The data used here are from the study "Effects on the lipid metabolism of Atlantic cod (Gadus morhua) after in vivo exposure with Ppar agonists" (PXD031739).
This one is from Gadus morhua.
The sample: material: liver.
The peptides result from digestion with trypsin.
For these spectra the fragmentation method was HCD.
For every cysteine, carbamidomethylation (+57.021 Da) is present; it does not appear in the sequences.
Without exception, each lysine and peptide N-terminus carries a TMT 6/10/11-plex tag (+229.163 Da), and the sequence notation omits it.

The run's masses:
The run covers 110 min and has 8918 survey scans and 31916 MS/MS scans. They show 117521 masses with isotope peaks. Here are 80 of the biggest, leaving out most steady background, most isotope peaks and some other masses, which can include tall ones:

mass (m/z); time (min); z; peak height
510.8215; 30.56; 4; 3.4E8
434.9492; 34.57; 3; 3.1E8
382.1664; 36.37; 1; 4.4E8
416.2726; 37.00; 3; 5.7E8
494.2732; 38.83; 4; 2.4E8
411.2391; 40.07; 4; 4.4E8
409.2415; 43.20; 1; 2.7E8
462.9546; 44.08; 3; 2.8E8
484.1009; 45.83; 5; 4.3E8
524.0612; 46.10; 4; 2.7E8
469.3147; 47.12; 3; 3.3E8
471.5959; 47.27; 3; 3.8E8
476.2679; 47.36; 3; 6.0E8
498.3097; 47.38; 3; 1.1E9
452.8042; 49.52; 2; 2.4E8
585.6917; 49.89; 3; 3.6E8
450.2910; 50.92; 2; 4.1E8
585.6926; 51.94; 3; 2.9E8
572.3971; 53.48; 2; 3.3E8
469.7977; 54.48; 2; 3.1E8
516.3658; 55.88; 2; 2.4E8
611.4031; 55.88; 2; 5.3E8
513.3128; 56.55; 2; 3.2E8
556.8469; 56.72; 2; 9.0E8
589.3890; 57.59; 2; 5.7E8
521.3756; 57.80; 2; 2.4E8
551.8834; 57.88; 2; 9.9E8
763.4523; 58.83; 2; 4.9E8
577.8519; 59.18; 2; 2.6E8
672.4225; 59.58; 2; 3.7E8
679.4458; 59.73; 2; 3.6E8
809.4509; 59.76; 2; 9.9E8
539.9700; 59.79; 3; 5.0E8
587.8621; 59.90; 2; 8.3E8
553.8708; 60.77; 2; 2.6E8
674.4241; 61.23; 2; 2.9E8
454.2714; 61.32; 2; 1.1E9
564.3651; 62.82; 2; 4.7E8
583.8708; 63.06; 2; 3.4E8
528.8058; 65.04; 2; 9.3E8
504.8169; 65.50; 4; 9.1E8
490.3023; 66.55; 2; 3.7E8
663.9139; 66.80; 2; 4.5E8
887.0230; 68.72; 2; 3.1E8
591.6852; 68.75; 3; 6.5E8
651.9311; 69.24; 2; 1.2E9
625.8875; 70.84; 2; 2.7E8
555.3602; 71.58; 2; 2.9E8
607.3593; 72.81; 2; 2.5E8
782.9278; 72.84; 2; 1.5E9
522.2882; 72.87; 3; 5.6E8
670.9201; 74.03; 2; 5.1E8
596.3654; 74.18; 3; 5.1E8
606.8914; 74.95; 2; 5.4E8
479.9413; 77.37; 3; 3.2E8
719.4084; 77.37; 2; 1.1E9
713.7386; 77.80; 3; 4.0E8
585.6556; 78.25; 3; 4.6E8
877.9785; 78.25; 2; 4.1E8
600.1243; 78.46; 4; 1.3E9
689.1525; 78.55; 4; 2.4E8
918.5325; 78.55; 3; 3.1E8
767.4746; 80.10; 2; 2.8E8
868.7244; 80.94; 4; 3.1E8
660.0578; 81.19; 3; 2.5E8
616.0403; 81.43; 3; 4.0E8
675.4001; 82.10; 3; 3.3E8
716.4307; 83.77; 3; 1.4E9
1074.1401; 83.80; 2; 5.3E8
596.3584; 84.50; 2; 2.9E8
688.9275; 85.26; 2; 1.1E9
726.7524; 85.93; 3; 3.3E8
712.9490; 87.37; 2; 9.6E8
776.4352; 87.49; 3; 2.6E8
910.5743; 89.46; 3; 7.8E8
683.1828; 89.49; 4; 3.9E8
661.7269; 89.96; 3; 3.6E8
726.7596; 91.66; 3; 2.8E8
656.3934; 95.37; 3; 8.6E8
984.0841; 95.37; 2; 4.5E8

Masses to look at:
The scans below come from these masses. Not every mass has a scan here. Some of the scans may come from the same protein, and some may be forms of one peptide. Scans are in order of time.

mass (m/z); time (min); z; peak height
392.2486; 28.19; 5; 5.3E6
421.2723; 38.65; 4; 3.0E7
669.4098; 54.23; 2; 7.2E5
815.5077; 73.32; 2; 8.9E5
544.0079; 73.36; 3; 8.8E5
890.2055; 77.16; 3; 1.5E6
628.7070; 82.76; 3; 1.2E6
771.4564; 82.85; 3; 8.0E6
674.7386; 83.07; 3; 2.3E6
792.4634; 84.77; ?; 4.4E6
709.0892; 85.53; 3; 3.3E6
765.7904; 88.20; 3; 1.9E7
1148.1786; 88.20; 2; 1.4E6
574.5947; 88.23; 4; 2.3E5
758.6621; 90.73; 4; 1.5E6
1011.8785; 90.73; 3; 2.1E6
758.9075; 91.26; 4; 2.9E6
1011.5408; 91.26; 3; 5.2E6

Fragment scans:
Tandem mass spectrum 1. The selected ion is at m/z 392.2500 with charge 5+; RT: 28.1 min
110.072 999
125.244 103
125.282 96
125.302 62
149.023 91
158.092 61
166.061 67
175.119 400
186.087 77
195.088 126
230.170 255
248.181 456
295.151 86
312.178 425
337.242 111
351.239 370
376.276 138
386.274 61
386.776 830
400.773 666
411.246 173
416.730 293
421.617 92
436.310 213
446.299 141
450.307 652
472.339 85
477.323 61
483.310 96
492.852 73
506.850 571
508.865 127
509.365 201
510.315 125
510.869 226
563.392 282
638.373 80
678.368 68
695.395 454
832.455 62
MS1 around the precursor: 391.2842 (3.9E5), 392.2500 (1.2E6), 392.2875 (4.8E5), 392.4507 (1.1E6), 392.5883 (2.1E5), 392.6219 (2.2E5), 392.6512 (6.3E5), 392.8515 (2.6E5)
Rank 1: KGGVVLIHGQVVHR
Confidence: 0.99
Source protein: Phytanoyl-CoA dioxygenase domain-containing protein 1 (PHYHD1, A0A8C4ZLU3)
Ions assigned: immonium H at 110.072, b4++ at 400.773, b5++ at 450.307, b6++ at 506.850, y6 at 695.395, y2 at 312.178, y1 at 175.119, b3++ at 351.239, y7++ at 416.730, b7++ at 563.392, whole tag at 230.170, y3 at 411.246, internal HG at 195.088, y4 at 510.315, b10+++ at 483.310, b8+++ at 421.617, y2-NH3 at 295.151, y5 at 638.373, internal GQ at 186.087, y6-NH3 at 678.368, y7 at 832.455, y1-NH3 at 158.092

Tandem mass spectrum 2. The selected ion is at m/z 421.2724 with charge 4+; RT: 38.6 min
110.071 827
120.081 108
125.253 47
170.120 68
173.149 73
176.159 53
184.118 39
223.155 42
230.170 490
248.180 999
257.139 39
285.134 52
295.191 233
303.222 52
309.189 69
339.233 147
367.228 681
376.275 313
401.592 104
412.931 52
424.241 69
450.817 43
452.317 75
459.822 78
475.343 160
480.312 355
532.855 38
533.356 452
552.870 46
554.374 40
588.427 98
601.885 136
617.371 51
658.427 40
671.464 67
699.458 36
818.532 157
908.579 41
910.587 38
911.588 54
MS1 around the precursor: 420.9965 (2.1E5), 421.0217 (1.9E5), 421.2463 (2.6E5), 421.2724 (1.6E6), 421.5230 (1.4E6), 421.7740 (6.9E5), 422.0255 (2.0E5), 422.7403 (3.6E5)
Rank 1: unassigned

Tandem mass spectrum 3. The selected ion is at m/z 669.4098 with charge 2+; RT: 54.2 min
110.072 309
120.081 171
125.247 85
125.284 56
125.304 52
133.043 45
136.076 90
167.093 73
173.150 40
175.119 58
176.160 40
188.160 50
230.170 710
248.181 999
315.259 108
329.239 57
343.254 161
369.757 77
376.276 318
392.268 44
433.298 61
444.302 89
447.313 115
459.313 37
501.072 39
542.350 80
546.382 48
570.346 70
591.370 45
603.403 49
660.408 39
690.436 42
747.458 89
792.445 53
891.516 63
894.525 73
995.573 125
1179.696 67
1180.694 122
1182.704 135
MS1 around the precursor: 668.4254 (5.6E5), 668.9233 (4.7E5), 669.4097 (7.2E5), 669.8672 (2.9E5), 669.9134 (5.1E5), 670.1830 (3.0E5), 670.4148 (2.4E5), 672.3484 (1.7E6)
Rank 1: LTFGSGVAK
Confidence: 0.90
Source protein: Lipase maturation factor (LOC115542072, A0A8C5CU82)
Ions assigned: whole tag at 230.170, y1 at 376.276, immonium F at 120.081, b1 at 343.254, y8 at 995.573, y2 at 447.313, a1 at 315.259, y6 at 747.458, b2 at 444.302, y7 at 894.525, b7 at 891.516, b6 at 792.445, y4 at 603.403, y3 at 546.382, b3 at 591.370, y5 at 690.436, precursor-H2O++ at 660.408

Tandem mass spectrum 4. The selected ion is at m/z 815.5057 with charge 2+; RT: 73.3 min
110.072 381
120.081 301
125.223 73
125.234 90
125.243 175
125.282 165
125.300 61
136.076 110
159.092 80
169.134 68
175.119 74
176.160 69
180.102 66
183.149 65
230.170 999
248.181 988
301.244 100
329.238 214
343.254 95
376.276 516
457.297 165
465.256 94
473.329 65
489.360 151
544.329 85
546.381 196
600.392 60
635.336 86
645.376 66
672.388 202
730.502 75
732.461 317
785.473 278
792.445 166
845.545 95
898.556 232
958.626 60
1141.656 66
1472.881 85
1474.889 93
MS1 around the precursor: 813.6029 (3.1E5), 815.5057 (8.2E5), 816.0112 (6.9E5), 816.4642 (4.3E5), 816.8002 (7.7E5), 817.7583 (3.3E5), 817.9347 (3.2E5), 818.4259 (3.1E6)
Rank 1: VQSQLIWGIK
Confidence: 0.99
Source protein: Poly [ADP-ribose] polymerase (PARP1, A0A8C5A8C6)
Ions assigned: whole tag at 230.170, y1 at 376.276, y4 at 732.461, b5 at 785.473, b6 at 898.556, b1 at 329.238, b4 at 672.388, y3 at 546.381, b2 at 457.297, y2 at 489.360, a1 at 301.244, y5 at 845.545, b3 at 544.329, immonium W at 159.092, b8 at 1141.656, y6 at 958.626

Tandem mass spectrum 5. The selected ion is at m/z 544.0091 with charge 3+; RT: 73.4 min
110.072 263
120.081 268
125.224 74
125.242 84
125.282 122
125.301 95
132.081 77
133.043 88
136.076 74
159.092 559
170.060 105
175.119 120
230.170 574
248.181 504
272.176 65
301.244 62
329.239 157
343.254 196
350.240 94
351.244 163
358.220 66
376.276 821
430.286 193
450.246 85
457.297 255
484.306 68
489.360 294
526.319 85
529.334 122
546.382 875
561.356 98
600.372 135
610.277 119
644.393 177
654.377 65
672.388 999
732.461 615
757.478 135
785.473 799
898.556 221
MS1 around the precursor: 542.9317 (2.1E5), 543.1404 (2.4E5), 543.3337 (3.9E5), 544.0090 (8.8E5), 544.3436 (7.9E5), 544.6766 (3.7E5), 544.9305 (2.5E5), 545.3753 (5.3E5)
Same neutral mass as scan 4, at another charge and at about the same time. The peaks in common include that scan's b2, b4, b5, b6, y1, y2, y3 and y4.
Rank 1: VQSQLIWGIK
Confidence: 0.99
Source protein: Poly [ADP-ribose] polymerase (PARP1, A0A8C5A8C6)
Ions assigned: b4 at 672.388, y3 at 546.382, y1 at 376.276, b5 at 785.473, y4 at 732.461, whole tag at 230.170, immonium W at 159.092, y2 at 489.360, b2 at 457.297, b6 at 898.556, a4 at 644.393, b1 at 329.239, a5 at 757.478, b3-H2O at 526.319, y4-NH3++ at 358.220, b4-H2O at 654.377, a1 at 301.244

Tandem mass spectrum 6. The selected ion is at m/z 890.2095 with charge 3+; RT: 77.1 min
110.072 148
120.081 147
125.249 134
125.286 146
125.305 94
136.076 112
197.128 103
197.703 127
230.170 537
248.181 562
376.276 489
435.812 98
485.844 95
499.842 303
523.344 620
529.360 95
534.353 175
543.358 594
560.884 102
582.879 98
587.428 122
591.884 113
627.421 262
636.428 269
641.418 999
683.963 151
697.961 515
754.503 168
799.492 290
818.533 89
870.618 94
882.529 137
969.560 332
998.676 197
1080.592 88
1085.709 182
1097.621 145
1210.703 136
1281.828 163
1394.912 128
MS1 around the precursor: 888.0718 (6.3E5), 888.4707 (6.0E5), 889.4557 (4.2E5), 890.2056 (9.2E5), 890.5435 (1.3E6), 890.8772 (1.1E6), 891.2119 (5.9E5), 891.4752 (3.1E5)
Rank 1: KLGLQSPVILQSM(ox)YIFK
Confidence: 0.99
Source protein: Phytanoyl-CoA dioxygenase domain-containing protein 1 (PHYHD1, A0A8C4ZLU3)
Ions assigned: b8++ at 641.418, y2 at 523.344, b6++ at 543.358, whole tag at 230.170, b9++ at 697.961, y1 at 376.276, y6-CH4SO at 969.560, b5++ at 499.842, y4 at 799.492, y3 at 636.428, b5 at 998.676, b6 at 1085.709, b6-H2O++ at 534.353, b10++ at 754.503, b8 at 1281.828, immonium F at 120.081, y7-CH4SO at 1097.621, y5-CH4SO at 882.529, y8-CH4SO at 1210.703, b9 at 1394.912, b1 at 587.428, b7++ at 591.884, immonium Y at 136.076, internal PV at 197.128, b4++ at 435.812, b7-H2O++ at 582.879, b4 at 870.618, b11++ at 818.533

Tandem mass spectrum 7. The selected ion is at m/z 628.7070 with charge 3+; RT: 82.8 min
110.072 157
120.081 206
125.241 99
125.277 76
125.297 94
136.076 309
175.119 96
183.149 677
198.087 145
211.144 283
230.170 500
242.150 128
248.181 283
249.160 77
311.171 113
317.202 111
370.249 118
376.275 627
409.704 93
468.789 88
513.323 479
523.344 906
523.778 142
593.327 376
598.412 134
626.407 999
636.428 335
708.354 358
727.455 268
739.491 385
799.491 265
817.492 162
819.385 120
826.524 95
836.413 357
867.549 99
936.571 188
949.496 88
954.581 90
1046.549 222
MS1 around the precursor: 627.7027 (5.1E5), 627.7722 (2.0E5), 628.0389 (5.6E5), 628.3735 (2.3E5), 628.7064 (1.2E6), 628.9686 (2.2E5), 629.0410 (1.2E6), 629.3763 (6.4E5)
Against scan 6, the neutral mass is about 784.51 Da lighter. The peaks in common include that scan's y1, y2, y3 and y4.
Rank 1: SPVILQSMYIFK
Confidence: 0.99
Source protein: Phytanoyl-CoA dioxygenase domain-containing protein 1 (PHYHD1, A0A8C4ZLU3)
Ions assigned: b4 at 626.407, y2 at 523.344, y1 at 376.275, whole tag at 230.170, b3 at 513.323, b5 at 739.491, y3 at 636.428, immonium Y at 136.076, y4 at 799.491, immonium F at 120.081, b7-H2O at 936.571, a4 at 598.412, internal LQ at 242.150, b1 at 317.202, b6 at 867.549, b7 at 954.581

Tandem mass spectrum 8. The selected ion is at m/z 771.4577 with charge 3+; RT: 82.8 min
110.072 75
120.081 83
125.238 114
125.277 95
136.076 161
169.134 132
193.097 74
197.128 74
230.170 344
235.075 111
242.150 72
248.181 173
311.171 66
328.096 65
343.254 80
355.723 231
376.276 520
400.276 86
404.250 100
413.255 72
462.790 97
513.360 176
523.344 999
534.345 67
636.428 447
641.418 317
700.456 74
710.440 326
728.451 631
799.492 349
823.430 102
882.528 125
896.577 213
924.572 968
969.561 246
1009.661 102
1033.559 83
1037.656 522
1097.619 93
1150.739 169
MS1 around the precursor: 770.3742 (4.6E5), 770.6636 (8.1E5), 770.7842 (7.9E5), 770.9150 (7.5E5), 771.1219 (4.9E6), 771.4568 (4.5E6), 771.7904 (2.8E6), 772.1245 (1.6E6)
Rank 1: LGLQSPVILQSM(ox)YIFK at M+1
Confidence: 0.99
Source protein: Phytanoyl-CoA dioxygenase domain-containing protein 1 (PHYHD1, A0A8C4ZLU3)
Ions assigned: y2 at 523.344, b7 at 924.572, b5 at 728.451, b8 at 1037.656, y1 at 376.276, y3 at 636.428, y4 at 799.492, whole tag at 230.170, b5-H2O at 710.440, b4 at 641.418, y6-CH4SO at 969.561, a7 at 896.577, b3 at 513.360, b9 at 1150.739, immonium Y at 136.076, internal PV-CO at 169.134, y5-CH4SO at 882.528, internal SM(ox) at 235.075, a8 at 1009.661, y7-CH4SO at 1097.619, b2 at 400.276, immonium F at 120.081, y6 at 1033.559, b1 at 343.254, internal PV at 197.128, a5 at 700.456, internal LQ at 242.150

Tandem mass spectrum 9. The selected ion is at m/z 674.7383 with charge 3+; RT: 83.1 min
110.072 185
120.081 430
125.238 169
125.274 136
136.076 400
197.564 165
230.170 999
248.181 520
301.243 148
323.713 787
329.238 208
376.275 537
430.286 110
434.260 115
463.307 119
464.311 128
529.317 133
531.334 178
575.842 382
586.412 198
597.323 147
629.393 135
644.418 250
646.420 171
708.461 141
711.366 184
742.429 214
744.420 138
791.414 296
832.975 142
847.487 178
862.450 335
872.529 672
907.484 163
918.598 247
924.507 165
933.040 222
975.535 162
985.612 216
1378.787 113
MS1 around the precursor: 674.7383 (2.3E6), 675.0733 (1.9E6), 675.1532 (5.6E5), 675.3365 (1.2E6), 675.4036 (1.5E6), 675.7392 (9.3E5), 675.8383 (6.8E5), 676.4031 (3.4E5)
Rank 1: VTTLLDLIYDGGRK
Confidence: 0.99
Source protein: Zgc:174906 (zgc:174906, A0A8C5A9D8)
Ions assigned: whole tag at 230.170, y4++ at 323.713, b6 at 872.529, y1 at 376.275, immonium Y at 136.076, y8++ at 575.842, b4 at 644.418, b7 at 985.612, b1 at 329.238, b3 at 531.334, y13++ at 847.487, y4 at 646.420, y6 at 924.507, y6-NH3 at 907.484, a1 at 301.243, y5-NH3 at 744.420, y4-NH3 at 629.393, y10 at 1378.787, b2 at 430.286

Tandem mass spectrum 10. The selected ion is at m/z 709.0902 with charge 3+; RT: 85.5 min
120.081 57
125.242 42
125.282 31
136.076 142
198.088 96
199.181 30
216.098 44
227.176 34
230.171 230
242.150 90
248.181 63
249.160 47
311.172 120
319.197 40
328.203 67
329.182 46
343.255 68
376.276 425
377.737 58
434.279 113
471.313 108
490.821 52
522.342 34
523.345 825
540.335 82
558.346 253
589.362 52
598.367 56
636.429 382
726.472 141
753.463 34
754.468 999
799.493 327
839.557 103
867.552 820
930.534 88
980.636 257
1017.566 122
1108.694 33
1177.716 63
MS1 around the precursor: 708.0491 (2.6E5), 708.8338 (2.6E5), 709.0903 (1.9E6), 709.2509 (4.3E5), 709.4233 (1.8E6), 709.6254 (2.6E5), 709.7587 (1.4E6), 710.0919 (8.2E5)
Against scan 7, the neutral mass is about 241.15 Da heavier. The peaks in common include that scan's y1, y2, y3 and y4. Shifted by that mass: that scan's b1 to 558.346 (b3 here), b3 to 754.468 (b5 here), b4 to 867.552 (b6 here), b5 to 980.636 (b7 here), b6 to 1108.694 (b8 here).
Rank 1: LQSPVILQSMYIFK
Confidence: 0.99
Source protein: Phytanoyl-CoA dioxygenase domain-containing protein 1 (PHYHD1, A0A8C4ZLU3)
Ions assigned: b5 at 754.468, y2 at 523.345, b6 at 867.552, y1 at 376.276, y3 at 636.429, y4 at 799.493, b7 at 980.636, b3 at 558.346, whole tag at 230.171, immonium Y at 136.076, a5 at 726.472, y6 at 1017.566, internal LQS-H2O at 311.172, b2 at 471.313, a6 at 839.557, internal QS-H2O at 198.088, internal LQ at 242.150, y5 at 930.534, b3-H2O at 540.335, b1 at 343.255, b9-H2O at 1177.716, immonium F at 120.081, internal LQS at 329.182, internal QS at 216.098, internal IL at 227.176, b8 at 1108.694, internal IL-CO at 199.181

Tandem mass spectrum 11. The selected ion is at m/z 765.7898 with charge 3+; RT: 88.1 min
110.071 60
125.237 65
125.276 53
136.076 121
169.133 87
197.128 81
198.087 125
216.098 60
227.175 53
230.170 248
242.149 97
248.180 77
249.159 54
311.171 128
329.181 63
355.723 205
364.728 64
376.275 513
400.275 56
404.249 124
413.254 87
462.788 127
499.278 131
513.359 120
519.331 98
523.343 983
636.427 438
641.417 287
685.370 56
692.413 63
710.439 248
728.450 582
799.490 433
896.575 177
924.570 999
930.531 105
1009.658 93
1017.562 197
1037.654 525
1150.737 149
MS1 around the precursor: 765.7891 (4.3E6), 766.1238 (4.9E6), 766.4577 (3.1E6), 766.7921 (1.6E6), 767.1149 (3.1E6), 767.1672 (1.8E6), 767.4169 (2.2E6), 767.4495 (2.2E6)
Compared with scan 10, this peptide measures about 170.10 Da heavier. The peaks in common include that scan's y1, y2, y3, y4, y5 and y6. Shifted by that mass: that scan's b1 to 513.359 (b3 here), b2 to 641.417 (b4 here), b3 to 728.450 (b5 here), b5 to 924.570 (b7 here), b6 to 1037.654 (b8 here).
Rank 1: LGLQSPVILQSMYIFK
Confidence: 0.99
Source protein: Phytanoyl-CoA dioxygenase domain-containing protein 1 (PHYHD1, A0A8C4ZLU3)
Ions assigned: b7 at 924.570, y2 at 523.343, b5 at 728.450, b8 at 1037.654, y1 at 376.275, y3 at 636.427, y4 at 799.490, b4 at 641.417, whole tag at 230.170, b5-H2O at 710.439, y6 at 1017.562, a7 at 896.575, b9 at 1150.737, internal LQS-H2O at 311.171, internal QS-H2O at 198.087, immonium Y at 136.076, b3 at 513.359, y5 at 930.531, internal LQ at 242.149, a8 at 1009.658, internal PV-CO at 169.133, internal PV at 197.128, internal LQS at 329.181, internal QS at 216.098, b2 at 400.275, internal IL at 227.175

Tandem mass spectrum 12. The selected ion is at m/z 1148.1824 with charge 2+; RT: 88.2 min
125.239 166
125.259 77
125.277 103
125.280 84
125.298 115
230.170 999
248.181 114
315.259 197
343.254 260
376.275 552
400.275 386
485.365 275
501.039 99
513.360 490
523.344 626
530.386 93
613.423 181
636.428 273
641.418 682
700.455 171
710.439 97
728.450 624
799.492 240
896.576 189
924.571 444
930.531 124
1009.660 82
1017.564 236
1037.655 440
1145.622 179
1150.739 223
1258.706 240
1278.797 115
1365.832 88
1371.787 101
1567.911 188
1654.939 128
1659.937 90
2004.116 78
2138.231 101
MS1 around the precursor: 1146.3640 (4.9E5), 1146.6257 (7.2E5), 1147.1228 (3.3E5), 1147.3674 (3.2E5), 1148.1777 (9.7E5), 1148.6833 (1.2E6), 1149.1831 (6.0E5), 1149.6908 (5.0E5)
Same neutral mass as scan 11, at another charge and at about the same time. Shared peaks include that scan's b8, b9, y1, y2, y3, y4, y5 and y6.
Rank 1: LGLQSPVILQSMYIFK
Confidence: 0.99
Source protein: Phytanoyl-CoA dioxygenase domain-containing protein 1 (PHYHD1, A0A8C4ZLU3)
Ions assigned: whole tag at 230.170, b4 at 641.418, y2 at 523.344, b5 at 728.450, y1 at 376.275, b3 at 513.360, b7 at 924.571, b8 at 1037.655, b2 at 400.275, a3 at 485.365, y3 at 636.428, b1 at 343.254, y4 at 799.492, y8 at 1258.706, y6 at 1017.564, b9 at 1150.739, a1 at 315.259, a7 at 896.576, y11 at 1567.911, a4 at 613.423, y7 at 1145.622, a5 at 700.455, y12 at 1654.939, y5 at 930.531, b10 at 1278.797, y9 at 1371.787, b5-H2O at 710.439, b13 at 1659.937, b11 at 1365.832, a8 at 1009.660

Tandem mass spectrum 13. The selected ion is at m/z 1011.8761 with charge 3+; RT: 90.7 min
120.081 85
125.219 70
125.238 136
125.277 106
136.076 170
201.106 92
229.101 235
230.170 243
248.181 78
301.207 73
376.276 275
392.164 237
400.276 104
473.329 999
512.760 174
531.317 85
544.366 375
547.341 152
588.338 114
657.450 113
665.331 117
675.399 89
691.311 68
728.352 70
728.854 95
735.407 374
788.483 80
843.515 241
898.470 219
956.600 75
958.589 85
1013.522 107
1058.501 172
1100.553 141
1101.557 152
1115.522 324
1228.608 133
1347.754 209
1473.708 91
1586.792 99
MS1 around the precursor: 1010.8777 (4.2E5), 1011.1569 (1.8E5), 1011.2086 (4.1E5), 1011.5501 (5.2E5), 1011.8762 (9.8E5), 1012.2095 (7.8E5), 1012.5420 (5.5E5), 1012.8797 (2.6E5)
Rank 1: AVMGFYCGLTSGLVPMYIGEIAPK at M+1
Confidence: 0.90
Ions assigned: y2 at 473.329, y3 at 544.366, b5 at 735.407, b8 at 1115.522, y1 at 376.276, whole tag at 230.170, y6 at 843.515, internal PMY at 392.164, internal PM at 229.101, b6 at 898.470, y10 at 1347.754, b7 at 1058.501, immonium Y at 136.076, b9 at 1228.608, b4 at 588.338, y4 at 657.450, b2 at 400.276, b13 at 1586.792, internal PM-CO at 201.106, b12 at 1473.708, b3 at 531.317, immonium F at 120.081, y7 at 956.600, b1 at 301.207, internal PMYIGE at 691.311

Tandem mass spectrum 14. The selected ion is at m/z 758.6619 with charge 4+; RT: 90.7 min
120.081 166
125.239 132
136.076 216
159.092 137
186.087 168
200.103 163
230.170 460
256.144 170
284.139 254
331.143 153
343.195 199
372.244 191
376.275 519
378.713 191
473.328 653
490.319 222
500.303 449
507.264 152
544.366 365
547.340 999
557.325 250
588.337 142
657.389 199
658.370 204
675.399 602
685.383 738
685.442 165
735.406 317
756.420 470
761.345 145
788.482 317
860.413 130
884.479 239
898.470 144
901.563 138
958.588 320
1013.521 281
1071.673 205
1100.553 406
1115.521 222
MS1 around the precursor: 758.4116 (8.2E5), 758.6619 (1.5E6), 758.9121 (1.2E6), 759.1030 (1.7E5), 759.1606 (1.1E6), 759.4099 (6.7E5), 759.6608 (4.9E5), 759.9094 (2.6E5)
Rank 1: AAQGQAQESPWFCGLVLGLLQGNK at M+1
Confidence: 0.99
Source protein: Lipase maturation factor (LOC115542072, A0A8C5CU82)
Ions assigned: y3 at 547.340, b5 at 685.383, y4 at 675.399, y1 at 376.275, b6 at 756.420, whole tag at 230.170, b3 at 500.303, b9 at 1100.553, y7 at 958.588, y5 at 788.482, b8 at 1013.521, internal PW at 284.139, b4 at 557.325, b7 at 884.479, y2 at 490.319, y8 at 1071.673, y4-NH3 at 658.370, y4-H2O at 657.389, b2 at 372.244, internal PW-CO at 256.144, internal QG at 186.087, immonium F at 120.081, internal AQ at 200.103, internal CGL at 331.143, internal PWFCGL at 761.345, y6 at 901.563, immonium W at 159.092

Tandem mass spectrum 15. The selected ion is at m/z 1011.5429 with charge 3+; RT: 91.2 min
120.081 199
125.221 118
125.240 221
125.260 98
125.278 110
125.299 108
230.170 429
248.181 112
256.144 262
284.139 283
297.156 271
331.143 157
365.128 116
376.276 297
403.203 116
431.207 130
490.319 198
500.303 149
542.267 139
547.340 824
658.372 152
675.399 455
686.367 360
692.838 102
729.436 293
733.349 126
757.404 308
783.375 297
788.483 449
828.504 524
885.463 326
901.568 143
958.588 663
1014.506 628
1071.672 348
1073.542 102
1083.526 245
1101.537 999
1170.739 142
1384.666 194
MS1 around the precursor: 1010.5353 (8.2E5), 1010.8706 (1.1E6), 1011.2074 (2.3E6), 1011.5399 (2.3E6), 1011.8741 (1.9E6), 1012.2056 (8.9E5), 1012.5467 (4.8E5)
Rank 1: AAQGQ(deam)AQESPWFCGLVLGLLQGNK at M+1
Confidence: 0.90
Source protein: Lipase maturation factor (LOC115542072, A0A8C5CU82)
Ions assigned: b9 at 1101.537, y3 at 547.340, y7 at 958.588, b8 at 1014.506, y4 at 675.399, y5 at 788.483, whole tag at 230.170, b5 at 686.367, y8 at 1071.672, b7 at 885.463, b6 at 757.404, y1 at 376.276, internal PW at 284.139, internal PW-CO at 256.144, b9-H2O at 1083.526, immonium F at 120.081, y2 at 490.319, b11 at 1384.666, internal CGL at 331.143, y4-NH3 at 658.372, b3 at 500.303, y6 at 901.568, y9 at 1170.739, internal PWF at 431.207, internal FCG at 365.128, a9 at 1073.542

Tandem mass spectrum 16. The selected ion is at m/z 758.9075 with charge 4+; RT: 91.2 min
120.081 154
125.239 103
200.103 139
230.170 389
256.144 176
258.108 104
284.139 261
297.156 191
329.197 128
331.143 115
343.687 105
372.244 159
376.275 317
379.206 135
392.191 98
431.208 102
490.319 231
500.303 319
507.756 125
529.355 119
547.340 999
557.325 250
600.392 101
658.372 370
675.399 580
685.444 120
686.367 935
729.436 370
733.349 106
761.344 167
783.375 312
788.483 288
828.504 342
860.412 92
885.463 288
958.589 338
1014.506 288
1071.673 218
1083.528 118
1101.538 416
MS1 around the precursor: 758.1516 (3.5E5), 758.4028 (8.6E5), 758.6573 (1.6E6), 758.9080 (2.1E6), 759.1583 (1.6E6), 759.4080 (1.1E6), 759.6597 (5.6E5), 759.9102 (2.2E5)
Rank 1: AAQGQ(deam)AQESPWFCGLVLGLLQGNK at M+1
Confidence: 0.90
Source protein: Lipase maturation factor (LOC115542072, A0A8C5CU82)
Ions assigned: y3 at 547.340, b5 at 686.367, y4 at 675.399, b9 at 1101.538, whole tag at 230.170, y4-NH3 at 658.372, y7 at 958.589, b3 at 500.303, y1 at 376.275, b7 at 885.463, y5 at 788.483, b8 at 1014.506, internal PW at 284.139, b4 at 557.325, y2 at 490.319, y8 at 1071.673, internal PW-CO at 256.144, internal PWFCGL at 761.344, b2 at 372.244, immonium F at 120.081, internal AQ at 200.103, b9-H2O at 1083.528, internal CGL at 331.143, internal QE at 258.108, internal PWF at 431.208

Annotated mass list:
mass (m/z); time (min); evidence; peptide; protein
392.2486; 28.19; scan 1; KGGVVLIHGQVVHR; PHYHD1
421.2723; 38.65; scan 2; no label; -
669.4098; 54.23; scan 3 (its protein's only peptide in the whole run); LTFGSGVAK; Lipase maturation factor (A0A8C5CU82) (rests on one peptide)
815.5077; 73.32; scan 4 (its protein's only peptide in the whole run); VQSQLIWGIK; PARP1 (rests on one peptide)
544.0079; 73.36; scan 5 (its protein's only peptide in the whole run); VQSQLIWGIK; PARP1 (rests on one peptide)
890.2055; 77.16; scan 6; KLGLQSPVILQSM(ox)YIFK; PHYHD1
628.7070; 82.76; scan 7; SPVILQSMYIFK; PHYHD1
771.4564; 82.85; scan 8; LGLQSPVILQSM(ox)YIFK at M+1; PHYHD1
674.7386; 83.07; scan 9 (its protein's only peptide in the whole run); VTTLLDLIYDGGRK; Zgc:174906 (A0A8C5A9D8) (rests on one peptide)
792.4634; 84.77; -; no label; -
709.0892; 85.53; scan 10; LQSPVILQSMYIFK; PHYHD1
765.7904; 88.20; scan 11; LGLQSPVILQSMYIFK; PHYHD1
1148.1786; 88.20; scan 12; LGLQSPVILQSMYIFK; PHYHD1
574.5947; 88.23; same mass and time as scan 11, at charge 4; LGLQSPVILQSMYIFK; PHYHD1
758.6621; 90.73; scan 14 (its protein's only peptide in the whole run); AAQGQAQESPWFCGLVLGLLQGNK at M+1; Lipase maturation factor (A0A8C5CU82) (rests on one peptide)
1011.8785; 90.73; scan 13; AVMGFYCGLTSGLVPMYIGEIAPK at M+1; -
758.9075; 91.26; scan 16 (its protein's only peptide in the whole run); AAQGQ(deam)AQESPWFCGLVLGLLQGNK at M+1; Lipase maturation factor (A0A8C5CU82) (rests on one peptide)
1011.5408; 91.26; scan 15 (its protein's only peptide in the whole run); AAQGQ(deam)AQESPWFCGLVLGLLQGNK at M+1; Lipase maturation factor (A0A8C5CU82) (rests on one peptide)

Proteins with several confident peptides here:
- Scans 1, 6, 7, 8, 10, 11 and 12: 5 peptides of Phytanoyl-CoA dioxygenase domain-containing protein 1 (PHYHD1, A0A8C4ZLU3). These scans cover residues 128-144 and 232-245 of its 290 residues.
- Scans 3, 14, 15 and 16: 2 peptides of Lipase maturation factor (LOC115542072, A0A8C5CU82). These scans cover residues 174-182 and 502-525 of its 710 residues.